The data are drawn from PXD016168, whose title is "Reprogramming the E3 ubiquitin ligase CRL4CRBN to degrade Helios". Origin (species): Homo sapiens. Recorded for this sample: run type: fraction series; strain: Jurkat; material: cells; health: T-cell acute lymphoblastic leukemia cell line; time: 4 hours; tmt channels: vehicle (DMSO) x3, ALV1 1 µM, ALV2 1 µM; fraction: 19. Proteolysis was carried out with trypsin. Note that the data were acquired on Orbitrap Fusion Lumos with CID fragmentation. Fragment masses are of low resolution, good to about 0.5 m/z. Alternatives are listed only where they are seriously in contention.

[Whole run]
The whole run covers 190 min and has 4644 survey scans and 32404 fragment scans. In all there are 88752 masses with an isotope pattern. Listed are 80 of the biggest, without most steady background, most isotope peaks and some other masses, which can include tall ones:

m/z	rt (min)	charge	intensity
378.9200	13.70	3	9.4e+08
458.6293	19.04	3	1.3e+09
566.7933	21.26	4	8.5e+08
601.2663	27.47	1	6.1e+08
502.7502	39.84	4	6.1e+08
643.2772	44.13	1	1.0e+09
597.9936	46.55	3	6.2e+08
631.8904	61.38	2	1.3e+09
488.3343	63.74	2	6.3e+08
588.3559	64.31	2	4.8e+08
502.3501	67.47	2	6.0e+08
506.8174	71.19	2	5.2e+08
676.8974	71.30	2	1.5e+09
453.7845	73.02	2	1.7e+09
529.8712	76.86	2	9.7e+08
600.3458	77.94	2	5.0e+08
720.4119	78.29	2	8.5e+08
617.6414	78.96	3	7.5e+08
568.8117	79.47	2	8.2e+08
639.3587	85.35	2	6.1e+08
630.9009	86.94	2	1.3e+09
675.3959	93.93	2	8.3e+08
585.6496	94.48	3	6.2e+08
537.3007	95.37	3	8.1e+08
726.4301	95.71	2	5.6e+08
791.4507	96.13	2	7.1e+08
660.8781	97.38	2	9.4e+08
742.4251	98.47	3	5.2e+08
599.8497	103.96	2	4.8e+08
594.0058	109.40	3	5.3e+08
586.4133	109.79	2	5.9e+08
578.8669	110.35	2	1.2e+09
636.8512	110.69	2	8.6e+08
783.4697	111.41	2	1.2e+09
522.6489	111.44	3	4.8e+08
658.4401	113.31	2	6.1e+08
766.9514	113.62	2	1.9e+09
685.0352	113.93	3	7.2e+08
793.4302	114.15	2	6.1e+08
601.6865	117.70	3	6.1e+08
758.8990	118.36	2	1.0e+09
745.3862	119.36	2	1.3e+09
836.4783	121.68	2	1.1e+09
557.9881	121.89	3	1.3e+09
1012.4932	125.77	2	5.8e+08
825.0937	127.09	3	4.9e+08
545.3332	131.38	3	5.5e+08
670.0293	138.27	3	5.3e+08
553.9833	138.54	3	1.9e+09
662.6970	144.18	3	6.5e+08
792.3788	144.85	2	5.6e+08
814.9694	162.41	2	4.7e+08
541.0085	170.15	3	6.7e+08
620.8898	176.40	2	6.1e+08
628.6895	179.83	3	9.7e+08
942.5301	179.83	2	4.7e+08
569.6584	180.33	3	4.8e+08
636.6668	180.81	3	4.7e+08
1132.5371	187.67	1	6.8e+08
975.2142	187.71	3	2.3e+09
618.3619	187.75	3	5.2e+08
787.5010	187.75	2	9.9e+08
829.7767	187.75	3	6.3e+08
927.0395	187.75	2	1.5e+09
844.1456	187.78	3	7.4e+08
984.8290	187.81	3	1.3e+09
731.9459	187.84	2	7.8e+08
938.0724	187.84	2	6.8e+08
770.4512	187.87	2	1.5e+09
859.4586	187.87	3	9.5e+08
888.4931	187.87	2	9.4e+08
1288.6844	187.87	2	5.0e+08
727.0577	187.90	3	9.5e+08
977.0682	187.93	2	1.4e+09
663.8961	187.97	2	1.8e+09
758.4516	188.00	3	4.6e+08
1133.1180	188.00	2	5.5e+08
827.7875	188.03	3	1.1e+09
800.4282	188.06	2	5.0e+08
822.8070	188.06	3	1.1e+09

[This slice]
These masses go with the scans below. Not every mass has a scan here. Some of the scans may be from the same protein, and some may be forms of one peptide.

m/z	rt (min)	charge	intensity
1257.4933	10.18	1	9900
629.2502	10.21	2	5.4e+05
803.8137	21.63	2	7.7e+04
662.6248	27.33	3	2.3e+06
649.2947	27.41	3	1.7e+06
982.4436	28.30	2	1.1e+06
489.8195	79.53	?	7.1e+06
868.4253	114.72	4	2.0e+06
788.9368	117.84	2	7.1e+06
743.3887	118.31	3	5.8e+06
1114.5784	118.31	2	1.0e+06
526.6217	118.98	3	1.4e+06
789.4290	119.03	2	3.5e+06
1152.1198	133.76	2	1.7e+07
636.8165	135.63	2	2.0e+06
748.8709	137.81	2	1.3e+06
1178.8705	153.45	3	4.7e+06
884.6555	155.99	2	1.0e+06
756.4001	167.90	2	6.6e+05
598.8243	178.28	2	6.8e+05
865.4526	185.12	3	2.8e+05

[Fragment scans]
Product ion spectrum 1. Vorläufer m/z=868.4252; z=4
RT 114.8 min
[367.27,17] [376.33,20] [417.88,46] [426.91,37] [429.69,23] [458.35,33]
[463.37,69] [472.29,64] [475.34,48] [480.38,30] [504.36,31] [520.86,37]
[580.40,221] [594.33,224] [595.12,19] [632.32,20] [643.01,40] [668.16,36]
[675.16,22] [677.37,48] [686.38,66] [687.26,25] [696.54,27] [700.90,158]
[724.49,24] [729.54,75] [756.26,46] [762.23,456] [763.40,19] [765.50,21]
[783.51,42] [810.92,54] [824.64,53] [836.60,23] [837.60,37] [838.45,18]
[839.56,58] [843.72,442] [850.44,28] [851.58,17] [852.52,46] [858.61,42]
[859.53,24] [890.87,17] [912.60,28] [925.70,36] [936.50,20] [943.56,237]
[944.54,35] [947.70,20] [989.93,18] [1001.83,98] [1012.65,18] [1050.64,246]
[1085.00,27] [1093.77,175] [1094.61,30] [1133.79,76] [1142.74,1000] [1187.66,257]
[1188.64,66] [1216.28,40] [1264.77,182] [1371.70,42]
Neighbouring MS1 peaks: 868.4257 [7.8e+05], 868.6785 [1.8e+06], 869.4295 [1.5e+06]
Proposed sequence: (tmt)-HISESC(cam)PFPSPGGQLAEVHSVS(ph)PEQGAK(tmt), 80%; else (tmt)-HISESC(cam)PFPSPGGQLAEVHS(ph)VSPEQGAK(tmt), 15%
The doubt is over which residue is modified.
From: Probable ATP-dependent RNA helicase DDX59 (DDX59, Q5T1V6)
Ion assignments (first sequence):
367.27,b1+
376.33,y1+
472.29,b6++
480.38,b2+
504.36,y3+
520.86,b7++
594.33,b8++
686.38,b10++
696.54,b4+
700.90,y18+++
762.23,y20+++
765.50,b5-H2O+
783.51,b5+
858.61,y6+
859.53,y6+ 13C
912.60,b15++
943.56,b6+
944.54,b6+ 13C
1001.83,y18-H3PO4++ or y17++
1050.64,y18++
1093.77,y20-H3PO4++ or y19++
1142.74,y20++
1187.66,b8+
1188.64,b8+ 13C
1264.77,y22++
1371.70,b10+

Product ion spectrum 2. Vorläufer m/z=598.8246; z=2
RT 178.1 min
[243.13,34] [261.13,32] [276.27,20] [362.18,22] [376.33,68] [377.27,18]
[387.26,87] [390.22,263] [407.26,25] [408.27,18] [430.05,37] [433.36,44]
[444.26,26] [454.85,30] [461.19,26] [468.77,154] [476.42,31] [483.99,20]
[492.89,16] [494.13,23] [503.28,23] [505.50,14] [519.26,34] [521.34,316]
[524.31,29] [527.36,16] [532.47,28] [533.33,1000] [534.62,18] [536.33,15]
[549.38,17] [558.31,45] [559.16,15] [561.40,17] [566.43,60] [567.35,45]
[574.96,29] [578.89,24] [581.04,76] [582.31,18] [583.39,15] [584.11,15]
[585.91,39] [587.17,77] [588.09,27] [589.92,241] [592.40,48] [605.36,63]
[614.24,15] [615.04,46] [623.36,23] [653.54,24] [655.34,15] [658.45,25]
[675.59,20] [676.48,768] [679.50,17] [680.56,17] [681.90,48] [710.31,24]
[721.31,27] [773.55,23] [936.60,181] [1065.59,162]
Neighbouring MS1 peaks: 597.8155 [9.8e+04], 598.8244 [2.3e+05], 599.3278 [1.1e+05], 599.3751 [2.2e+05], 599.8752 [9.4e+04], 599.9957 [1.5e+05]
Proposed sequence: (tmt)-FVEAPYEI, 99%
From: Protein FAM234B (FAM234B, A2RU67)
Ion assignments:
243.13,y2-H2O+
261.13,y2+
407.26,y3-NH3+
476.42,b2+
503.28,y4-H2O+
521.34,y4+
589.92,precursor-H2O++
592.40,y5+
605.36,b3+
658.45,b4-H2O+
676.48,b4+
773.55,b5+
936.60,b6+
1065.59,b7+

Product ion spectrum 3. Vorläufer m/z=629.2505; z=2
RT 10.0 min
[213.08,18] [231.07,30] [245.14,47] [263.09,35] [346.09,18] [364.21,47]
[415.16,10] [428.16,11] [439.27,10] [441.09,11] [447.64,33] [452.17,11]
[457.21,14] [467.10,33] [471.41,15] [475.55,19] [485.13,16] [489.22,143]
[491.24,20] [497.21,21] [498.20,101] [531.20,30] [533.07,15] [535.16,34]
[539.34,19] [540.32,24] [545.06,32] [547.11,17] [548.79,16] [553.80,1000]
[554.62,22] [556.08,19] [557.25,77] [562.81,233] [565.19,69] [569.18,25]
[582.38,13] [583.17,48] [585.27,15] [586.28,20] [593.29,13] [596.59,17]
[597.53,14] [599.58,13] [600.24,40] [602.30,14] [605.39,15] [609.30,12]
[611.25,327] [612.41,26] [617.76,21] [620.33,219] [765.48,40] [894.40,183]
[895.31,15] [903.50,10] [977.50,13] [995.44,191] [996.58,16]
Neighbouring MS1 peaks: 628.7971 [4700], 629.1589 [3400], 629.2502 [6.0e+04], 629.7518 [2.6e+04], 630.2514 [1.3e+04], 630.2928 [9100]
Proposed sequence: (tmt)-TC(cam)NC(cam)ETED, 98%
From: Heterogeneous nuclear ribonucleoprotein U (HNRNPU, Q00839)
Ion assignments:
245.14,y2-H2O+
263.09,y2+
364.21,y3+
491.24,b2+
620.33,precursor-H2O++
765.48,b4+
894.40,b5+
895.31,b5+ 13C
995.44,b6+
996.58,b6+ 13C

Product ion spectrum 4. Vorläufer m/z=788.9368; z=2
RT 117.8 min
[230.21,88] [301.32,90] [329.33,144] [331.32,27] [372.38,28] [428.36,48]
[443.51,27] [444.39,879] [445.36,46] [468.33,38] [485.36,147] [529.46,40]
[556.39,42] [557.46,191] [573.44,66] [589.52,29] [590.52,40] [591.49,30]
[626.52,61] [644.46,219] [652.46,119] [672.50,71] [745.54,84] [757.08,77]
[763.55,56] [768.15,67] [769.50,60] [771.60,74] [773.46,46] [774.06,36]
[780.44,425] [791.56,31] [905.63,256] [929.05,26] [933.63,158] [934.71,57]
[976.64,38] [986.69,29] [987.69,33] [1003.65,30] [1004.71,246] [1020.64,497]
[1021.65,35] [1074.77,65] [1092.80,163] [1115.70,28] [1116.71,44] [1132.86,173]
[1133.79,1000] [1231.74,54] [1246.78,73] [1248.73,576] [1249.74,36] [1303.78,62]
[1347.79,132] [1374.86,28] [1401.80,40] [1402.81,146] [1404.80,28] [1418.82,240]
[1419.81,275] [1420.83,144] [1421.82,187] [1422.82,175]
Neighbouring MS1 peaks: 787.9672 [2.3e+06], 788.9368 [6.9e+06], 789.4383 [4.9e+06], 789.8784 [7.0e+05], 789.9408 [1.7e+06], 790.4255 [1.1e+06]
Proposed sequence: (tmt)-VDISFNVQNGVR, 99%
From: Terminal nucleotidyltransferase 4B (TENT4B, Q8NDF8)
Ion assignments:
301.32,a1+
329.33,b1+
331.32,y3+
428.36,y4-NH3+
444.39,b2+
445.36,y4+
529.46,a3+
556.39,y5-NH3+
557.46,b3+
573.44,y5+
626.52,b4-H2O+
644.46,b4+
672.50,y6+
763.55,a5+
769.50,y7-NH3+
773.46,b5-H2O+
791.56,b5+
905.63,b6+
933.63,y8+
934.71,y8+ 13C
976.64,a7+
986.69,b7-H2O+
987.69,b7-NH3+
1003.65,y9-NH3+
1004.71,b7+
1020.64,y9+
1021.65,y9+ 13C
1116.71,y10-NH3+
1132.86,b8+
1133.79,y10+
1231.74,y11-NH3+
1246.78,b9+
1248.73,y11+
1249.74,y11+ 13C
1303.78,b10+
1374.86,a11+
1402.81,b11+

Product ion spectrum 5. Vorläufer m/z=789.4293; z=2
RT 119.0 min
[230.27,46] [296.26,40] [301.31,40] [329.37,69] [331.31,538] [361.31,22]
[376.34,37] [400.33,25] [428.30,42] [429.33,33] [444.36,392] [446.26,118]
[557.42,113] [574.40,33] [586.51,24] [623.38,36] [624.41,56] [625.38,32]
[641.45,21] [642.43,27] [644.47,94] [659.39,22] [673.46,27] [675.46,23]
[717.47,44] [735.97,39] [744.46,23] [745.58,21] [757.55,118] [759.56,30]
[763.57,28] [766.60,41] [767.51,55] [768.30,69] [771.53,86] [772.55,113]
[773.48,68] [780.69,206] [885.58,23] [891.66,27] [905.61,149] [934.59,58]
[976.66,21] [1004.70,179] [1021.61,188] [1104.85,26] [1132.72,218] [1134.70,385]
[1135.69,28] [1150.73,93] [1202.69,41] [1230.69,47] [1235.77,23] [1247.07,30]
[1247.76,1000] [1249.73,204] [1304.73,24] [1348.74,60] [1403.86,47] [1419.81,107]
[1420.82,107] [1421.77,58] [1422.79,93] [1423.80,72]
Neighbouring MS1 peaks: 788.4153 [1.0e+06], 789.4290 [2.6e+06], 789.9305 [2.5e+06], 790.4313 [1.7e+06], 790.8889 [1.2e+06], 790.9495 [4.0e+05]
Against scan 4, the neutral mass is about 0.99 Da heavier. Shared peaks include scan 4's b1+, b2+, b3+, b4+, b6+, b7+, b8+ and y3+.
Proposed sequence: (tmt)-VDISFNVQN(deam)GVR, 99%
From: Terminal nucleotidyltransferase 4B (TENT4B, Q8NDF8)
Ion assignments:
301.31,a1+
329.37,b1+
331.31,y3+
428.30,y4-H2O+
444.36,b2+
446.26,y4+
557.42,b3+
574.40,y5+
644.47,b4+
673.46,y6+
763.57,a5+
780.69,precursor-H2O++
905.61,b6+
934.59,y8+
976.66,a7+
1004.70,b7+
1021.61,y9+
1132.72,b8+
1134.70,y10+
1135.69,y10+ 13C
1230.69,b9-NH3+
1247.76,b9+
1249.73,y11+
1304.73,b10+
1403.86,b11+

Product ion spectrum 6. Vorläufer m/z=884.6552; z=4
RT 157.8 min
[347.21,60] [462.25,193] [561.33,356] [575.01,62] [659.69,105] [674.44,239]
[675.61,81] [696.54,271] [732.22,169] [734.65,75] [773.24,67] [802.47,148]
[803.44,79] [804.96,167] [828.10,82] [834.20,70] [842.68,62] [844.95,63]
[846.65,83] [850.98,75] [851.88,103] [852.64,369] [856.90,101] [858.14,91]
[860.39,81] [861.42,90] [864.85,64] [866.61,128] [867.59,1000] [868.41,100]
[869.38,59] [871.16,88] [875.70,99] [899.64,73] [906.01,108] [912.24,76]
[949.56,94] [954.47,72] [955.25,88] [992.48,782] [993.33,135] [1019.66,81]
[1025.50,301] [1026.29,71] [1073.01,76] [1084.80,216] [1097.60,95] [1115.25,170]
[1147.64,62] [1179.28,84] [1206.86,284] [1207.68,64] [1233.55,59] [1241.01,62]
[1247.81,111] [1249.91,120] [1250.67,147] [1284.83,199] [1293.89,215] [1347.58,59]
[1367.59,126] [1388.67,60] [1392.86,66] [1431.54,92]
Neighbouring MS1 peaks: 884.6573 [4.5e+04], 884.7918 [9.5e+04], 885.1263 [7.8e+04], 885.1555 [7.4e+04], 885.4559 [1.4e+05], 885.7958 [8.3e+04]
Proposed sequence: (tmt)-YSSQFGGGSQYAYFHEEDESSFQLVDTAR as its M+1 isotope, 90%; else (tmt)-YSSQFGGGSQ(deam)YAYFHEEDESSFQLVDTAR, 10%
Either deamidation, or the instrument picked a heavier isotope.
From: Eukaryotic translation initiation factor 3 subunit D (EIF3D, O15371)
Ion assignments (first sequence):
347.21,y3+
462.25,y4+
561.33,y5+
674.44,y6+
675.61,y6+ 13C
696.54,b11++
802.47,y7+
803.44,y7+ 13C
860.39,y22+++
899.64,b6+
949.56,y8+
1084.80,b17++
1206.86,b19++
1241.01,b20-H2O++
1249.91,b20++
1293.89,b21++
1347.58,y24++
1431.54,b23++

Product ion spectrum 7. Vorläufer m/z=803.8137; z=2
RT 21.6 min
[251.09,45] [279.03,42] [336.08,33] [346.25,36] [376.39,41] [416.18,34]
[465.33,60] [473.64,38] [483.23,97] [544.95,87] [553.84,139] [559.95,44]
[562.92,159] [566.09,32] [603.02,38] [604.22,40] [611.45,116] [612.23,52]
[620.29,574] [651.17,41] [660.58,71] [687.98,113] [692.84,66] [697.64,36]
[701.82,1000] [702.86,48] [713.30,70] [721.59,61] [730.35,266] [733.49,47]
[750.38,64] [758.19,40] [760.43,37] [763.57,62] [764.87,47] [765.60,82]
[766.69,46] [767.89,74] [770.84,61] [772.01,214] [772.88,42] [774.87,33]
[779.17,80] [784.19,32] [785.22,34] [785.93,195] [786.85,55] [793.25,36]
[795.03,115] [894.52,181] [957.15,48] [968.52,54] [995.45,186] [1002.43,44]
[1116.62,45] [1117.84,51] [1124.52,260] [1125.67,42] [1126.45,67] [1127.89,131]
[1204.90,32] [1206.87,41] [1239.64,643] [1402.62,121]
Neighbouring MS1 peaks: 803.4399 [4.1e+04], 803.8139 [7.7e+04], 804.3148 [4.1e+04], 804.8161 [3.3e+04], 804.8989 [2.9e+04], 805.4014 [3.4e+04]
Relative to scan 3, the neutral mass is about 349.13 Da heavier. The peaks in common include that scan's b5+ and b6+. Shifted by that mass: that scan's y3+ to 713.30 (y6+ here).
Proposed sequence: (tmt)-TC(cam)NC(cam)ETEDYGE, 99%
From: Heterogeneous nuclear ribonucleoprotein U (HNRNPU, Q00839)
Ion assignments:
483.23,y4+
713.30,y6+
795.03,precursor-H2O++
894.52,b5+
995.45,b6+
1002.43,y8+
1124.52,b7+
1125.67,b7+ 13C
1239.64,b8+
1402.62,b9+

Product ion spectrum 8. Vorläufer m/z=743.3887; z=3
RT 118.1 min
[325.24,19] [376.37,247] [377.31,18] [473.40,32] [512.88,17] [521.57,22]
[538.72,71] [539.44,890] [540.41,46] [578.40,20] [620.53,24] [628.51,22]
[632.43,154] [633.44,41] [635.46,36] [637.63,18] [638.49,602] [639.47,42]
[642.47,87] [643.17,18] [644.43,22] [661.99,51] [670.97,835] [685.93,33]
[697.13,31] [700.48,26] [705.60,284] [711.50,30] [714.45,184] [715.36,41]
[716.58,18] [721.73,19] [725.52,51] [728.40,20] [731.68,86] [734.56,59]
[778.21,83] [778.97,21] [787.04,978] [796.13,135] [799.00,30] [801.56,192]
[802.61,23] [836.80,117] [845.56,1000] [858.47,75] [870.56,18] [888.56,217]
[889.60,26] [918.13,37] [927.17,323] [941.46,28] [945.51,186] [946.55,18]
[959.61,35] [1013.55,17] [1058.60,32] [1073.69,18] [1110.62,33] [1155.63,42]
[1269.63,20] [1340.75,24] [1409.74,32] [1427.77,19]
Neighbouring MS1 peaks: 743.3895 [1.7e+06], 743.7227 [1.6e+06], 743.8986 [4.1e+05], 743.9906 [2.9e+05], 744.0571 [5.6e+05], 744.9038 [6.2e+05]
Proposed sequence: (tmt)-ADSEPESPLNASYVYK(tmt), 99%
From: Probable ATP-dependent RNA helicase DDX59 (DDX59, Q5T1V6)
Ion assignments:
376.37,y1+
377.31,y1+ 13C
539.44,y2+
540.41,y2+ 13C
620.53,y3-H2O+
632.43,b4+
635.46,b10++
638.49,y3+
639.47,y3+ 13C
642.47,y9++
661.99,b11-H2O++
670.97,b11++
685.93,y10++
705.60,b12-H2O++
711.50,b5-H2O+
714.45,b12++
787.04,b13-H2O++
796.13,b13++
799.00,y12++
801.56,y4+
802.61,y4+ 13C
836.80,b14-H2O++
845.56,b14++
858.47,b6+
888.56,y5+
889.60,y5+ 13C
918.13,b15-H2O++
927.17,b15++
945.51,b7+
946.55,b7+ 13C
959.61,y6+
1073.69,y7+
1155.63,b9+
1269.63,b10+
1340.75,b11+
1409.74,b12-H2O+
1427.77,b12+

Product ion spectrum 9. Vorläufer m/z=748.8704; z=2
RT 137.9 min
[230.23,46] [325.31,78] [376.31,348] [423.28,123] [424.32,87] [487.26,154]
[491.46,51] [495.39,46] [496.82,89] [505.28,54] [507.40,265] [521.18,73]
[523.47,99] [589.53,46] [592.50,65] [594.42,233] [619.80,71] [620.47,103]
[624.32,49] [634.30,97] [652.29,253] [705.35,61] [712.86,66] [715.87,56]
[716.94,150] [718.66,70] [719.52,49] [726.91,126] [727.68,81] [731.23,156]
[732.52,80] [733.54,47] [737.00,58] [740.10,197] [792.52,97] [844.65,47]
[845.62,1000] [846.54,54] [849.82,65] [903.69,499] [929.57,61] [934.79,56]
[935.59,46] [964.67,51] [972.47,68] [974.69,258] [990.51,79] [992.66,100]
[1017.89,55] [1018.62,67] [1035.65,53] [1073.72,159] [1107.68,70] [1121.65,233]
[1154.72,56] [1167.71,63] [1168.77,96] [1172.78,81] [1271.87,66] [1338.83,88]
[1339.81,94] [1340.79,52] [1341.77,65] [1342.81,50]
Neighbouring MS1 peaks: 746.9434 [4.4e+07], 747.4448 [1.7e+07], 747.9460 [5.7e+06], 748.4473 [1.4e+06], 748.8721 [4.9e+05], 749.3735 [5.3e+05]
Proposed sequence: EEMDFPQLMK(tmt), 99%
From: Eukaryotic translation initiation factor 3 subunit D (EIF3D, O15371)
Ion assignments:
376.31,y1+
423.28,y5++
487.26,b4-H2O+
496.82,y6++
505.28,b4+
507.40,y2+
619.80,y8++
620.47,y3+
624.32,a5+
634.30,b5-H2O+
652.29,b5+
740.10,precursor-H2O++
845.62,y5+
846.54,y5+ 13C
972.47,b8-H2O+
990.51,b8+
992.66,y6+
1107.68,y7+
1121.65,b9+

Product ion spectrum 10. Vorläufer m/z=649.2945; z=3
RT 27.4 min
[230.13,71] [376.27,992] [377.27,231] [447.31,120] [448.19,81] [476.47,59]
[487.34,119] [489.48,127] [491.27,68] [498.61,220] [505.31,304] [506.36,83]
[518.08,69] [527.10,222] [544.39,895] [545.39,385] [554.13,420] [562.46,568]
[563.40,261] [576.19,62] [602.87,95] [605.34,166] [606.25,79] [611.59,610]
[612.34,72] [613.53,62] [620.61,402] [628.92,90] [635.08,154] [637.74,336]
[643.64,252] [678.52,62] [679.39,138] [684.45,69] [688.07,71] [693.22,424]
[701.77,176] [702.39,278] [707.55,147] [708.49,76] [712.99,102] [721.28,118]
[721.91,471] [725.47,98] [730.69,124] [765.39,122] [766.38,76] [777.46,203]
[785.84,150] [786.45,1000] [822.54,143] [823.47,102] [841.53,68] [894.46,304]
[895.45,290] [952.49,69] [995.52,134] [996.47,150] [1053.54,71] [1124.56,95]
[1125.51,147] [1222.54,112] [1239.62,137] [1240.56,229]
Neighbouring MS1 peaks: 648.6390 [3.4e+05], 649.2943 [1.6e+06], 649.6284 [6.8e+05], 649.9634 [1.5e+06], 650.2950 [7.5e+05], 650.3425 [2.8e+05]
Proposed sequence: no peptide assigned

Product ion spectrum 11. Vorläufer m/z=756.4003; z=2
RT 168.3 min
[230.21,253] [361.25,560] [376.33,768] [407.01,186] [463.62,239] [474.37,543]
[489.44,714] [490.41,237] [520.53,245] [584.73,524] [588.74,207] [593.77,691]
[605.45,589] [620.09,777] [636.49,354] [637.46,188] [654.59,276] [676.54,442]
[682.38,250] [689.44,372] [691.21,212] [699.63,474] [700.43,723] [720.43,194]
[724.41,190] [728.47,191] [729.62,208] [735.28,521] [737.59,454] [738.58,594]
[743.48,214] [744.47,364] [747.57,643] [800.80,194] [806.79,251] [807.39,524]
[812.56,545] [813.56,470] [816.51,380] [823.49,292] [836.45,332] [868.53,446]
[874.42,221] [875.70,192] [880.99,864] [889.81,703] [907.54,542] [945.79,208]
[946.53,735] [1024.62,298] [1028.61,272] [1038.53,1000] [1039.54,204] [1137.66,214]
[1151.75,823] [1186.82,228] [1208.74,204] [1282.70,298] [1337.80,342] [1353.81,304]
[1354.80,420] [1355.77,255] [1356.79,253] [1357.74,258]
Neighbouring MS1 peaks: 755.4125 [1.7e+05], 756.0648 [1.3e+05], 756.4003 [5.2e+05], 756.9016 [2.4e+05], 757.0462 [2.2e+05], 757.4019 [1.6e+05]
Proposed sequence: (tmt)-MIMAFSNLAER, 99%
From: Ubiquitin conjugation factor E4 A (UBE4A, Q14139)
Ion assignments:
361.25,b1+
474.37,b2+
605.45,b3+
676.54,b4+
689.44,y6+
747.57,precursor-H2O++
823.49,b5+
836.45,y7+
907.54,y8+
1024.62,b7+
1038.53,y9+
1039.54,y9+ 13C
1137.66,b8+
1151.75,y10+
1208.74,b9+
1337.80,b10+

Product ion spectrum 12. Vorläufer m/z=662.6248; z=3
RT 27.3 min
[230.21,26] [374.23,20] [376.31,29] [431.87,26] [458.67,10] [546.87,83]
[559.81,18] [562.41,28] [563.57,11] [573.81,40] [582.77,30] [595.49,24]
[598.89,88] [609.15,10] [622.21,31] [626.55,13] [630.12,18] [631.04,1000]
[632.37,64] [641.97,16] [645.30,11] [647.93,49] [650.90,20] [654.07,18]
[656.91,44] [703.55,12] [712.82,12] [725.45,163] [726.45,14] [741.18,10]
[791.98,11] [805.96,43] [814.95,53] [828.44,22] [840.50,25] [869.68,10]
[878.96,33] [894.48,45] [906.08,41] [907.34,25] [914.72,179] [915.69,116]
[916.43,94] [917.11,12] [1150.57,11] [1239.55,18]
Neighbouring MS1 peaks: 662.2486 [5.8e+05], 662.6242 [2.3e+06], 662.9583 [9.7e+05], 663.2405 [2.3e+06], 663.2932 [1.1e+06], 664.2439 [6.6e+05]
Proposed sequence: (tmt)-TC(cam)NC(cam)ETEDYGEK(tmt) + a sodium ion in place of a proton (+21.982 Da) (site open), 40%; else none of these, 60%
From: Heterogeneous nuclear ribonucleoprotein U (HNRNPU, Q00839), if the peptide is right
Ion assignments:
376.31,y1+
431.87,y5++
546.87,y7++
562.41,y3+
563.57,y3+ 13C
622.21,b8-H2O++
631.04,b8++
656.91,precursor-H2O+++
725.45,y4+
726.45,y4+ 13C
805.96,b11++
828.44,y11++
894.48,b5+

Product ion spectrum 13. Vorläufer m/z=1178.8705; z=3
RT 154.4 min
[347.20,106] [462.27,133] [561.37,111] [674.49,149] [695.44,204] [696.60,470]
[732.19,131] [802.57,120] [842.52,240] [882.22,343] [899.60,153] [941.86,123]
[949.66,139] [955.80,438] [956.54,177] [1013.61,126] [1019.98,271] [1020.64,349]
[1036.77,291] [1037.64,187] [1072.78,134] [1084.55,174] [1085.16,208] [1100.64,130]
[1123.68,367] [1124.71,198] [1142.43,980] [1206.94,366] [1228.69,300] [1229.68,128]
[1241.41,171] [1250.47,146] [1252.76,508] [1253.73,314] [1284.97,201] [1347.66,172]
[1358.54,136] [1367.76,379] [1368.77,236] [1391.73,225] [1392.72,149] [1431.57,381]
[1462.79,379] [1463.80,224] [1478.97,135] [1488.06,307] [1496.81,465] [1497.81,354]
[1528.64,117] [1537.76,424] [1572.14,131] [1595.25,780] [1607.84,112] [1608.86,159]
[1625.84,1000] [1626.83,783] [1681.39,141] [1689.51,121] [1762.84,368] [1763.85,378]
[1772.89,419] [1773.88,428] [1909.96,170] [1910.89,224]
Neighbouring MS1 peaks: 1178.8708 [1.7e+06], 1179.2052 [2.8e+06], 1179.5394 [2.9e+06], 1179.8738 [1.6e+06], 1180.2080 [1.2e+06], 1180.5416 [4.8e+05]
Proposed sequence: (tmt)-YSSQFGGGSQYAYFHEEDESSFQLVDTAR, 99%
From: Eukaryotic translation initiation factor 3 subunit D (EIF3D, O15371)
Ion assignments:
347.20,y3+
462.27,y4+
561.37,y5+
674.49,y6+
695.44,b4+
696.60,b11++
732.19,b12++
802.57,y7+
842.52,b5+
882.22,y15++
899.60,b6+
949.66,y8+
955.80,y16++ or b15++
956.54,b7+
1013.61,b8+
1019.98,b16++
1036.77,y9+
1037.64,y9+ 13C
1072.78,y18++
1084.55,b17++
1100.64,b9+
1123.68,y10+
1124.71,y10+ 13C
1142.43,b18++
1206.94,b19++
1228.69,b10+
1229.68,b10+ 13C
1250.47,b20++
1252.76,y11+
1253.73,y11+ 13C
1367.76,y12+
1368.77,y12+ 13C
1391.73,b11+
1392.72,b11+ 13C
1431.57,b23++
1462.79,b12+
1463.80,b12+ 13C
1478.97,b24-H2O++
1488.06,b24++
1496.81,y13+
1497.81,y13+ 13C
1572.14,y28++
1607.84,b13-H2O+ or y14-H2O+
1608.86,b13-NH3+
1625.84,y14+ or b13+
1762.84,y15+
1763.85,y15+ 13C
1772.89,b14+
1773.88,b14+ 13C
1909.96,y16+ or b15+

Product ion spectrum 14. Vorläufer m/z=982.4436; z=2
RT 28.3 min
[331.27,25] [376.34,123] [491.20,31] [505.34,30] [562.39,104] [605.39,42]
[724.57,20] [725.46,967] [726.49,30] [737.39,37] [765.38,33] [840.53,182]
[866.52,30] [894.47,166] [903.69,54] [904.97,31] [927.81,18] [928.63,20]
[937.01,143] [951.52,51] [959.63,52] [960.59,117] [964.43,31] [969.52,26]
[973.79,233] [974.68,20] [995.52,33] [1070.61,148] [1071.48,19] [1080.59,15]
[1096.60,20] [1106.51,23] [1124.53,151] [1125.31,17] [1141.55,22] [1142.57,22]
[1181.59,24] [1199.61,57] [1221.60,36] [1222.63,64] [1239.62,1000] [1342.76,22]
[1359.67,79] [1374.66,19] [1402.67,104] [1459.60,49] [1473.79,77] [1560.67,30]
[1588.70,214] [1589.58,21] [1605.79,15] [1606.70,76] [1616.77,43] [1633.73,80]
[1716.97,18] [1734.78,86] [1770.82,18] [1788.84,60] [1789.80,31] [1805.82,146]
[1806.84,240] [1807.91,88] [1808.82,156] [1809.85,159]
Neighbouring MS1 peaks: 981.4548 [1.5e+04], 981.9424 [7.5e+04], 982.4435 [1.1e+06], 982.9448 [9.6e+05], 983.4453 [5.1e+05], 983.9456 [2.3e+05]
Compared with scan 7, the neutral mass is about 357.26 Da heavier. Recurring here: that scan's b5+, b6+, b7+, b8+ and b9+. Shifted by that mass: scan 7's y4+ to 840.53 (y5+ here), y6+ to 1070.61 (y7+ here), y8+ to 1359.67 (y9+ here).
Proposed sequence: (tmt)-TC(cam)NC(cam)ETEDYGEK(tmt), 99%
From: Heterogeneous nuclear ribonucleoprotein U (HNRNPU, Q00839)
Ion assignments:
331.27,b1+
376.34,y1+
491.20,b2+
505.34,y2+
562.39,y3+
605.39,b3+
725.46,y4+
726.49,y4+ 13C
765.38,b4+
840.53,y5+
866.52,a5+
894.47,b5+
951.52,y6-H2O+
969.52,y6+
973.79,precursor-H2O++
995.52,b6+
1070.61,y7+
1071.48,y7+ 13C
1106.51,b7-H2O+
1124.53,b7+
1181.59,y8-H2O+
1199.61,y8+
1221.60,b8-H2O+
1222.63,b8-NH3+
1239.62,b8+
1342.76,y9-NH3+
1359.67,y9+
1402.67,b9+
1459.60,b10+
1473.79,y10+
1560.67,a11+
1588.70,b11+
1589.58,b11+ 13C
1616.77,y11-NH3+
1633.73,y11+

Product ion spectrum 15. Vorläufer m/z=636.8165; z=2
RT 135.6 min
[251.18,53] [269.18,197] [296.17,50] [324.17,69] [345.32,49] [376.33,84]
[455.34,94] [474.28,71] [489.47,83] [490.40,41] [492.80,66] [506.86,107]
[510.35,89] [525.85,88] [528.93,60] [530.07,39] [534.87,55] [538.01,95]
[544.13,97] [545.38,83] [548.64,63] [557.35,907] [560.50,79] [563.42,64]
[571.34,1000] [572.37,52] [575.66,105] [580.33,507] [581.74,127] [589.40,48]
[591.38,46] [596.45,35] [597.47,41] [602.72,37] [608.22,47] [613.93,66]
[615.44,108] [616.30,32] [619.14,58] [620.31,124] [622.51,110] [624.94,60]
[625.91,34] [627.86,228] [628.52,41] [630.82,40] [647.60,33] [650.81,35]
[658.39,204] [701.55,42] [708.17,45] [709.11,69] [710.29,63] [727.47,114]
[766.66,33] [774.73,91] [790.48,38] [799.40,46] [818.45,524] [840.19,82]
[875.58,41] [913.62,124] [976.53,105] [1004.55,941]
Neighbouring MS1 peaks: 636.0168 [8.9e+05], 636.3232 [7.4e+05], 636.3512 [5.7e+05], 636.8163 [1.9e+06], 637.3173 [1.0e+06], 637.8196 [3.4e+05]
Proposed sequence: (tmt)-DEALC(cam)WHL, 99%
From: AP-5 complex subunit beta-1 (AP5B1, Q2VPB7)
Ion assignments:
251.18,y2-H2O+
269.18,y2+
345.32,b1+
455.34,y3+
474.28,b2+
545.38,b3+
571.34,b7++
615.44,y4+
616.30,y4+ 13C
627.86,precursor-H2O++
658.39,b4+
790.48,a5+
799.40,y6+
818.45,b5+
976.53,a6+
1004.55,b6+

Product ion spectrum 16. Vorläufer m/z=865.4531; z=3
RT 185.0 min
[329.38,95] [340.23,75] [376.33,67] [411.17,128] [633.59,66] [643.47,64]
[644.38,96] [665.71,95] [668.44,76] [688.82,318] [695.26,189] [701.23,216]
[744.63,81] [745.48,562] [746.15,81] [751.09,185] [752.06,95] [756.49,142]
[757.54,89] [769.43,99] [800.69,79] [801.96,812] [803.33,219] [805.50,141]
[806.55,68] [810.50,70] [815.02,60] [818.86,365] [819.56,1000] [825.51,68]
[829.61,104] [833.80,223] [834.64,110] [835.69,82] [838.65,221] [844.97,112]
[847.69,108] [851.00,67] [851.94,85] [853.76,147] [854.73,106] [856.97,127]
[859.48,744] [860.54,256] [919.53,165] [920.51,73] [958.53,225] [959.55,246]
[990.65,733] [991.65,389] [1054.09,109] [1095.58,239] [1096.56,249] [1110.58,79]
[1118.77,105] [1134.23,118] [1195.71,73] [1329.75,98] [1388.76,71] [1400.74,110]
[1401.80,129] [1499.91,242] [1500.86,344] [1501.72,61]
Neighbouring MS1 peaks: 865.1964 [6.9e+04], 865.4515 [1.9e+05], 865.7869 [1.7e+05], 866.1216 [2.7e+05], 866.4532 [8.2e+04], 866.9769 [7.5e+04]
Proposed sequence: (tmt)-VEGQLYAPLEAVHVPC(cam)LC(cam)PGR, 99%
From: AP-5 complex subunit beta-1 (AP5B1, Q2VPB7)
Ion assignments:
329.38,b1+ or y3+
633.59,y11++
643.47,b4+
665.71,b10++
701.23,b11++
756.49,b5+
757.54,b5+ 13C
803.33,y14++
818.86,b13++
829.61,y15-H2O++
838.65,y15++
859.48,y7+
860.54,y7+ 13C
919.53,b6+
920.51,b6+ 13C
958.53,y8+
990.65,b7+
991.65,b7+ 13C
1095.58,y9+
1329.75,b10+
1400.74,b11+
1499.91,b12+

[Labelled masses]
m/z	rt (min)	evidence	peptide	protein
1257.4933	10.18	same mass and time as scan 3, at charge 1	(tmt)-TC(cam)NC(cam)ETED	HNRNPU
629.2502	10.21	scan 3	(tmt)-TC(cam)NC(cam)ETED	HNRNPU
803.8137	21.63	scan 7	(tmt)-TC(cam)NC(cam)ETEDYGE	HNRNPU
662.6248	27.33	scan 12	(tmt)-TC(cam)NC(cam)ETEDYGEK(tmt) plus a sodium ion in place of a proton (+21.982 Da), site not determined (only a guess)	HNRNPU, if the peptide is right
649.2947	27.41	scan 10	unlabelled	-
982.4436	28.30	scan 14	(tmt)-TC(cam)NC(cam)ETEDYGEK(tmt)	HNRNPU
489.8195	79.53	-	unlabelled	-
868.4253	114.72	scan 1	(tmt)-HISESC(cam)PFPSPGGQLAEVHSVS(ph)PEQGAK(tmt) (site uncertain)	DDX59
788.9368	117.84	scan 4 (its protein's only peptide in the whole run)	(tmt)-VDISFNVQNGVR	TENT4B (rests on one peptide)
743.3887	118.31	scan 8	(tmt)-ADSEPESPLNASYVYK(tmt)	DDX59
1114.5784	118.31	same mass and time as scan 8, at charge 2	(tmt)-ADSEPESPLNASYVYK(tmt)	DDX59
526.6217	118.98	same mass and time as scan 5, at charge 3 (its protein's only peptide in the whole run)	(tmt)-VDISFNVQN(deam)GVR	TENT4B (rests on one peptide)
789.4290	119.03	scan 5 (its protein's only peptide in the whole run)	(tmt)-VDISFNVQN(deam)GVR	TENT4B (rests on one peptide)
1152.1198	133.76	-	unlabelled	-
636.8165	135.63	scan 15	(tmt)-DEALC(cam)WHL	AP5B1
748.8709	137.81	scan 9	EEMDFPQLMK(tmt)	EIF3D
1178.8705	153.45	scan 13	(tmt)-YSSQFGGGSQYAYFHEEDESSFQLVDTAR	EIF3D
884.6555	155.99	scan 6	(tmt)-YSSQFGGGSQYAYFHEEDESSFQLVDTAR as its M+1 isotope	EIF3D
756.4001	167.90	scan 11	(tmt)-MIMAFSNLAER	UBE4A
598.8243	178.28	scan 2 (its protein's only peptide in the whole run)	(tmt)-FVEAPYEI	FAM234B (rests on one peptide)
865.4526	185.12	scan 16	(tmt)-VEGQLYAPLEAVHVPC(cam)LC(cam)PGR	AP5B1

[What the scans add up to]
- Scans 1 and 8: 2 peptides of Probable ATP-dependent RNA helicase DDX59 (DDX59, Q5T1V6). These scans cover residues 55-82 and 154-169 of its 619 residues.
- Scans 3, 7 and 14: 3 peptides of Heterogeneous nuclear ribonucleoprotein U (HNRNPU, Q00839). These scans cover residues 388-399 of its 825 residues. Scan 12 may belong here too.
- Scans 6, 9 and 13: 2 peptides of Eukaryotic translation initiation factor 3 subunit D (EIF3D, O15371). These scans cover residues 59-87 and 172-181 of its 548 residues.
- Scans 15 and 16: 2 peptides of AP-5 complex subunit beta-1 (AP5B1, Q2VPB7). These scans cover residues 534-541 and 699-719 of its 878 residues.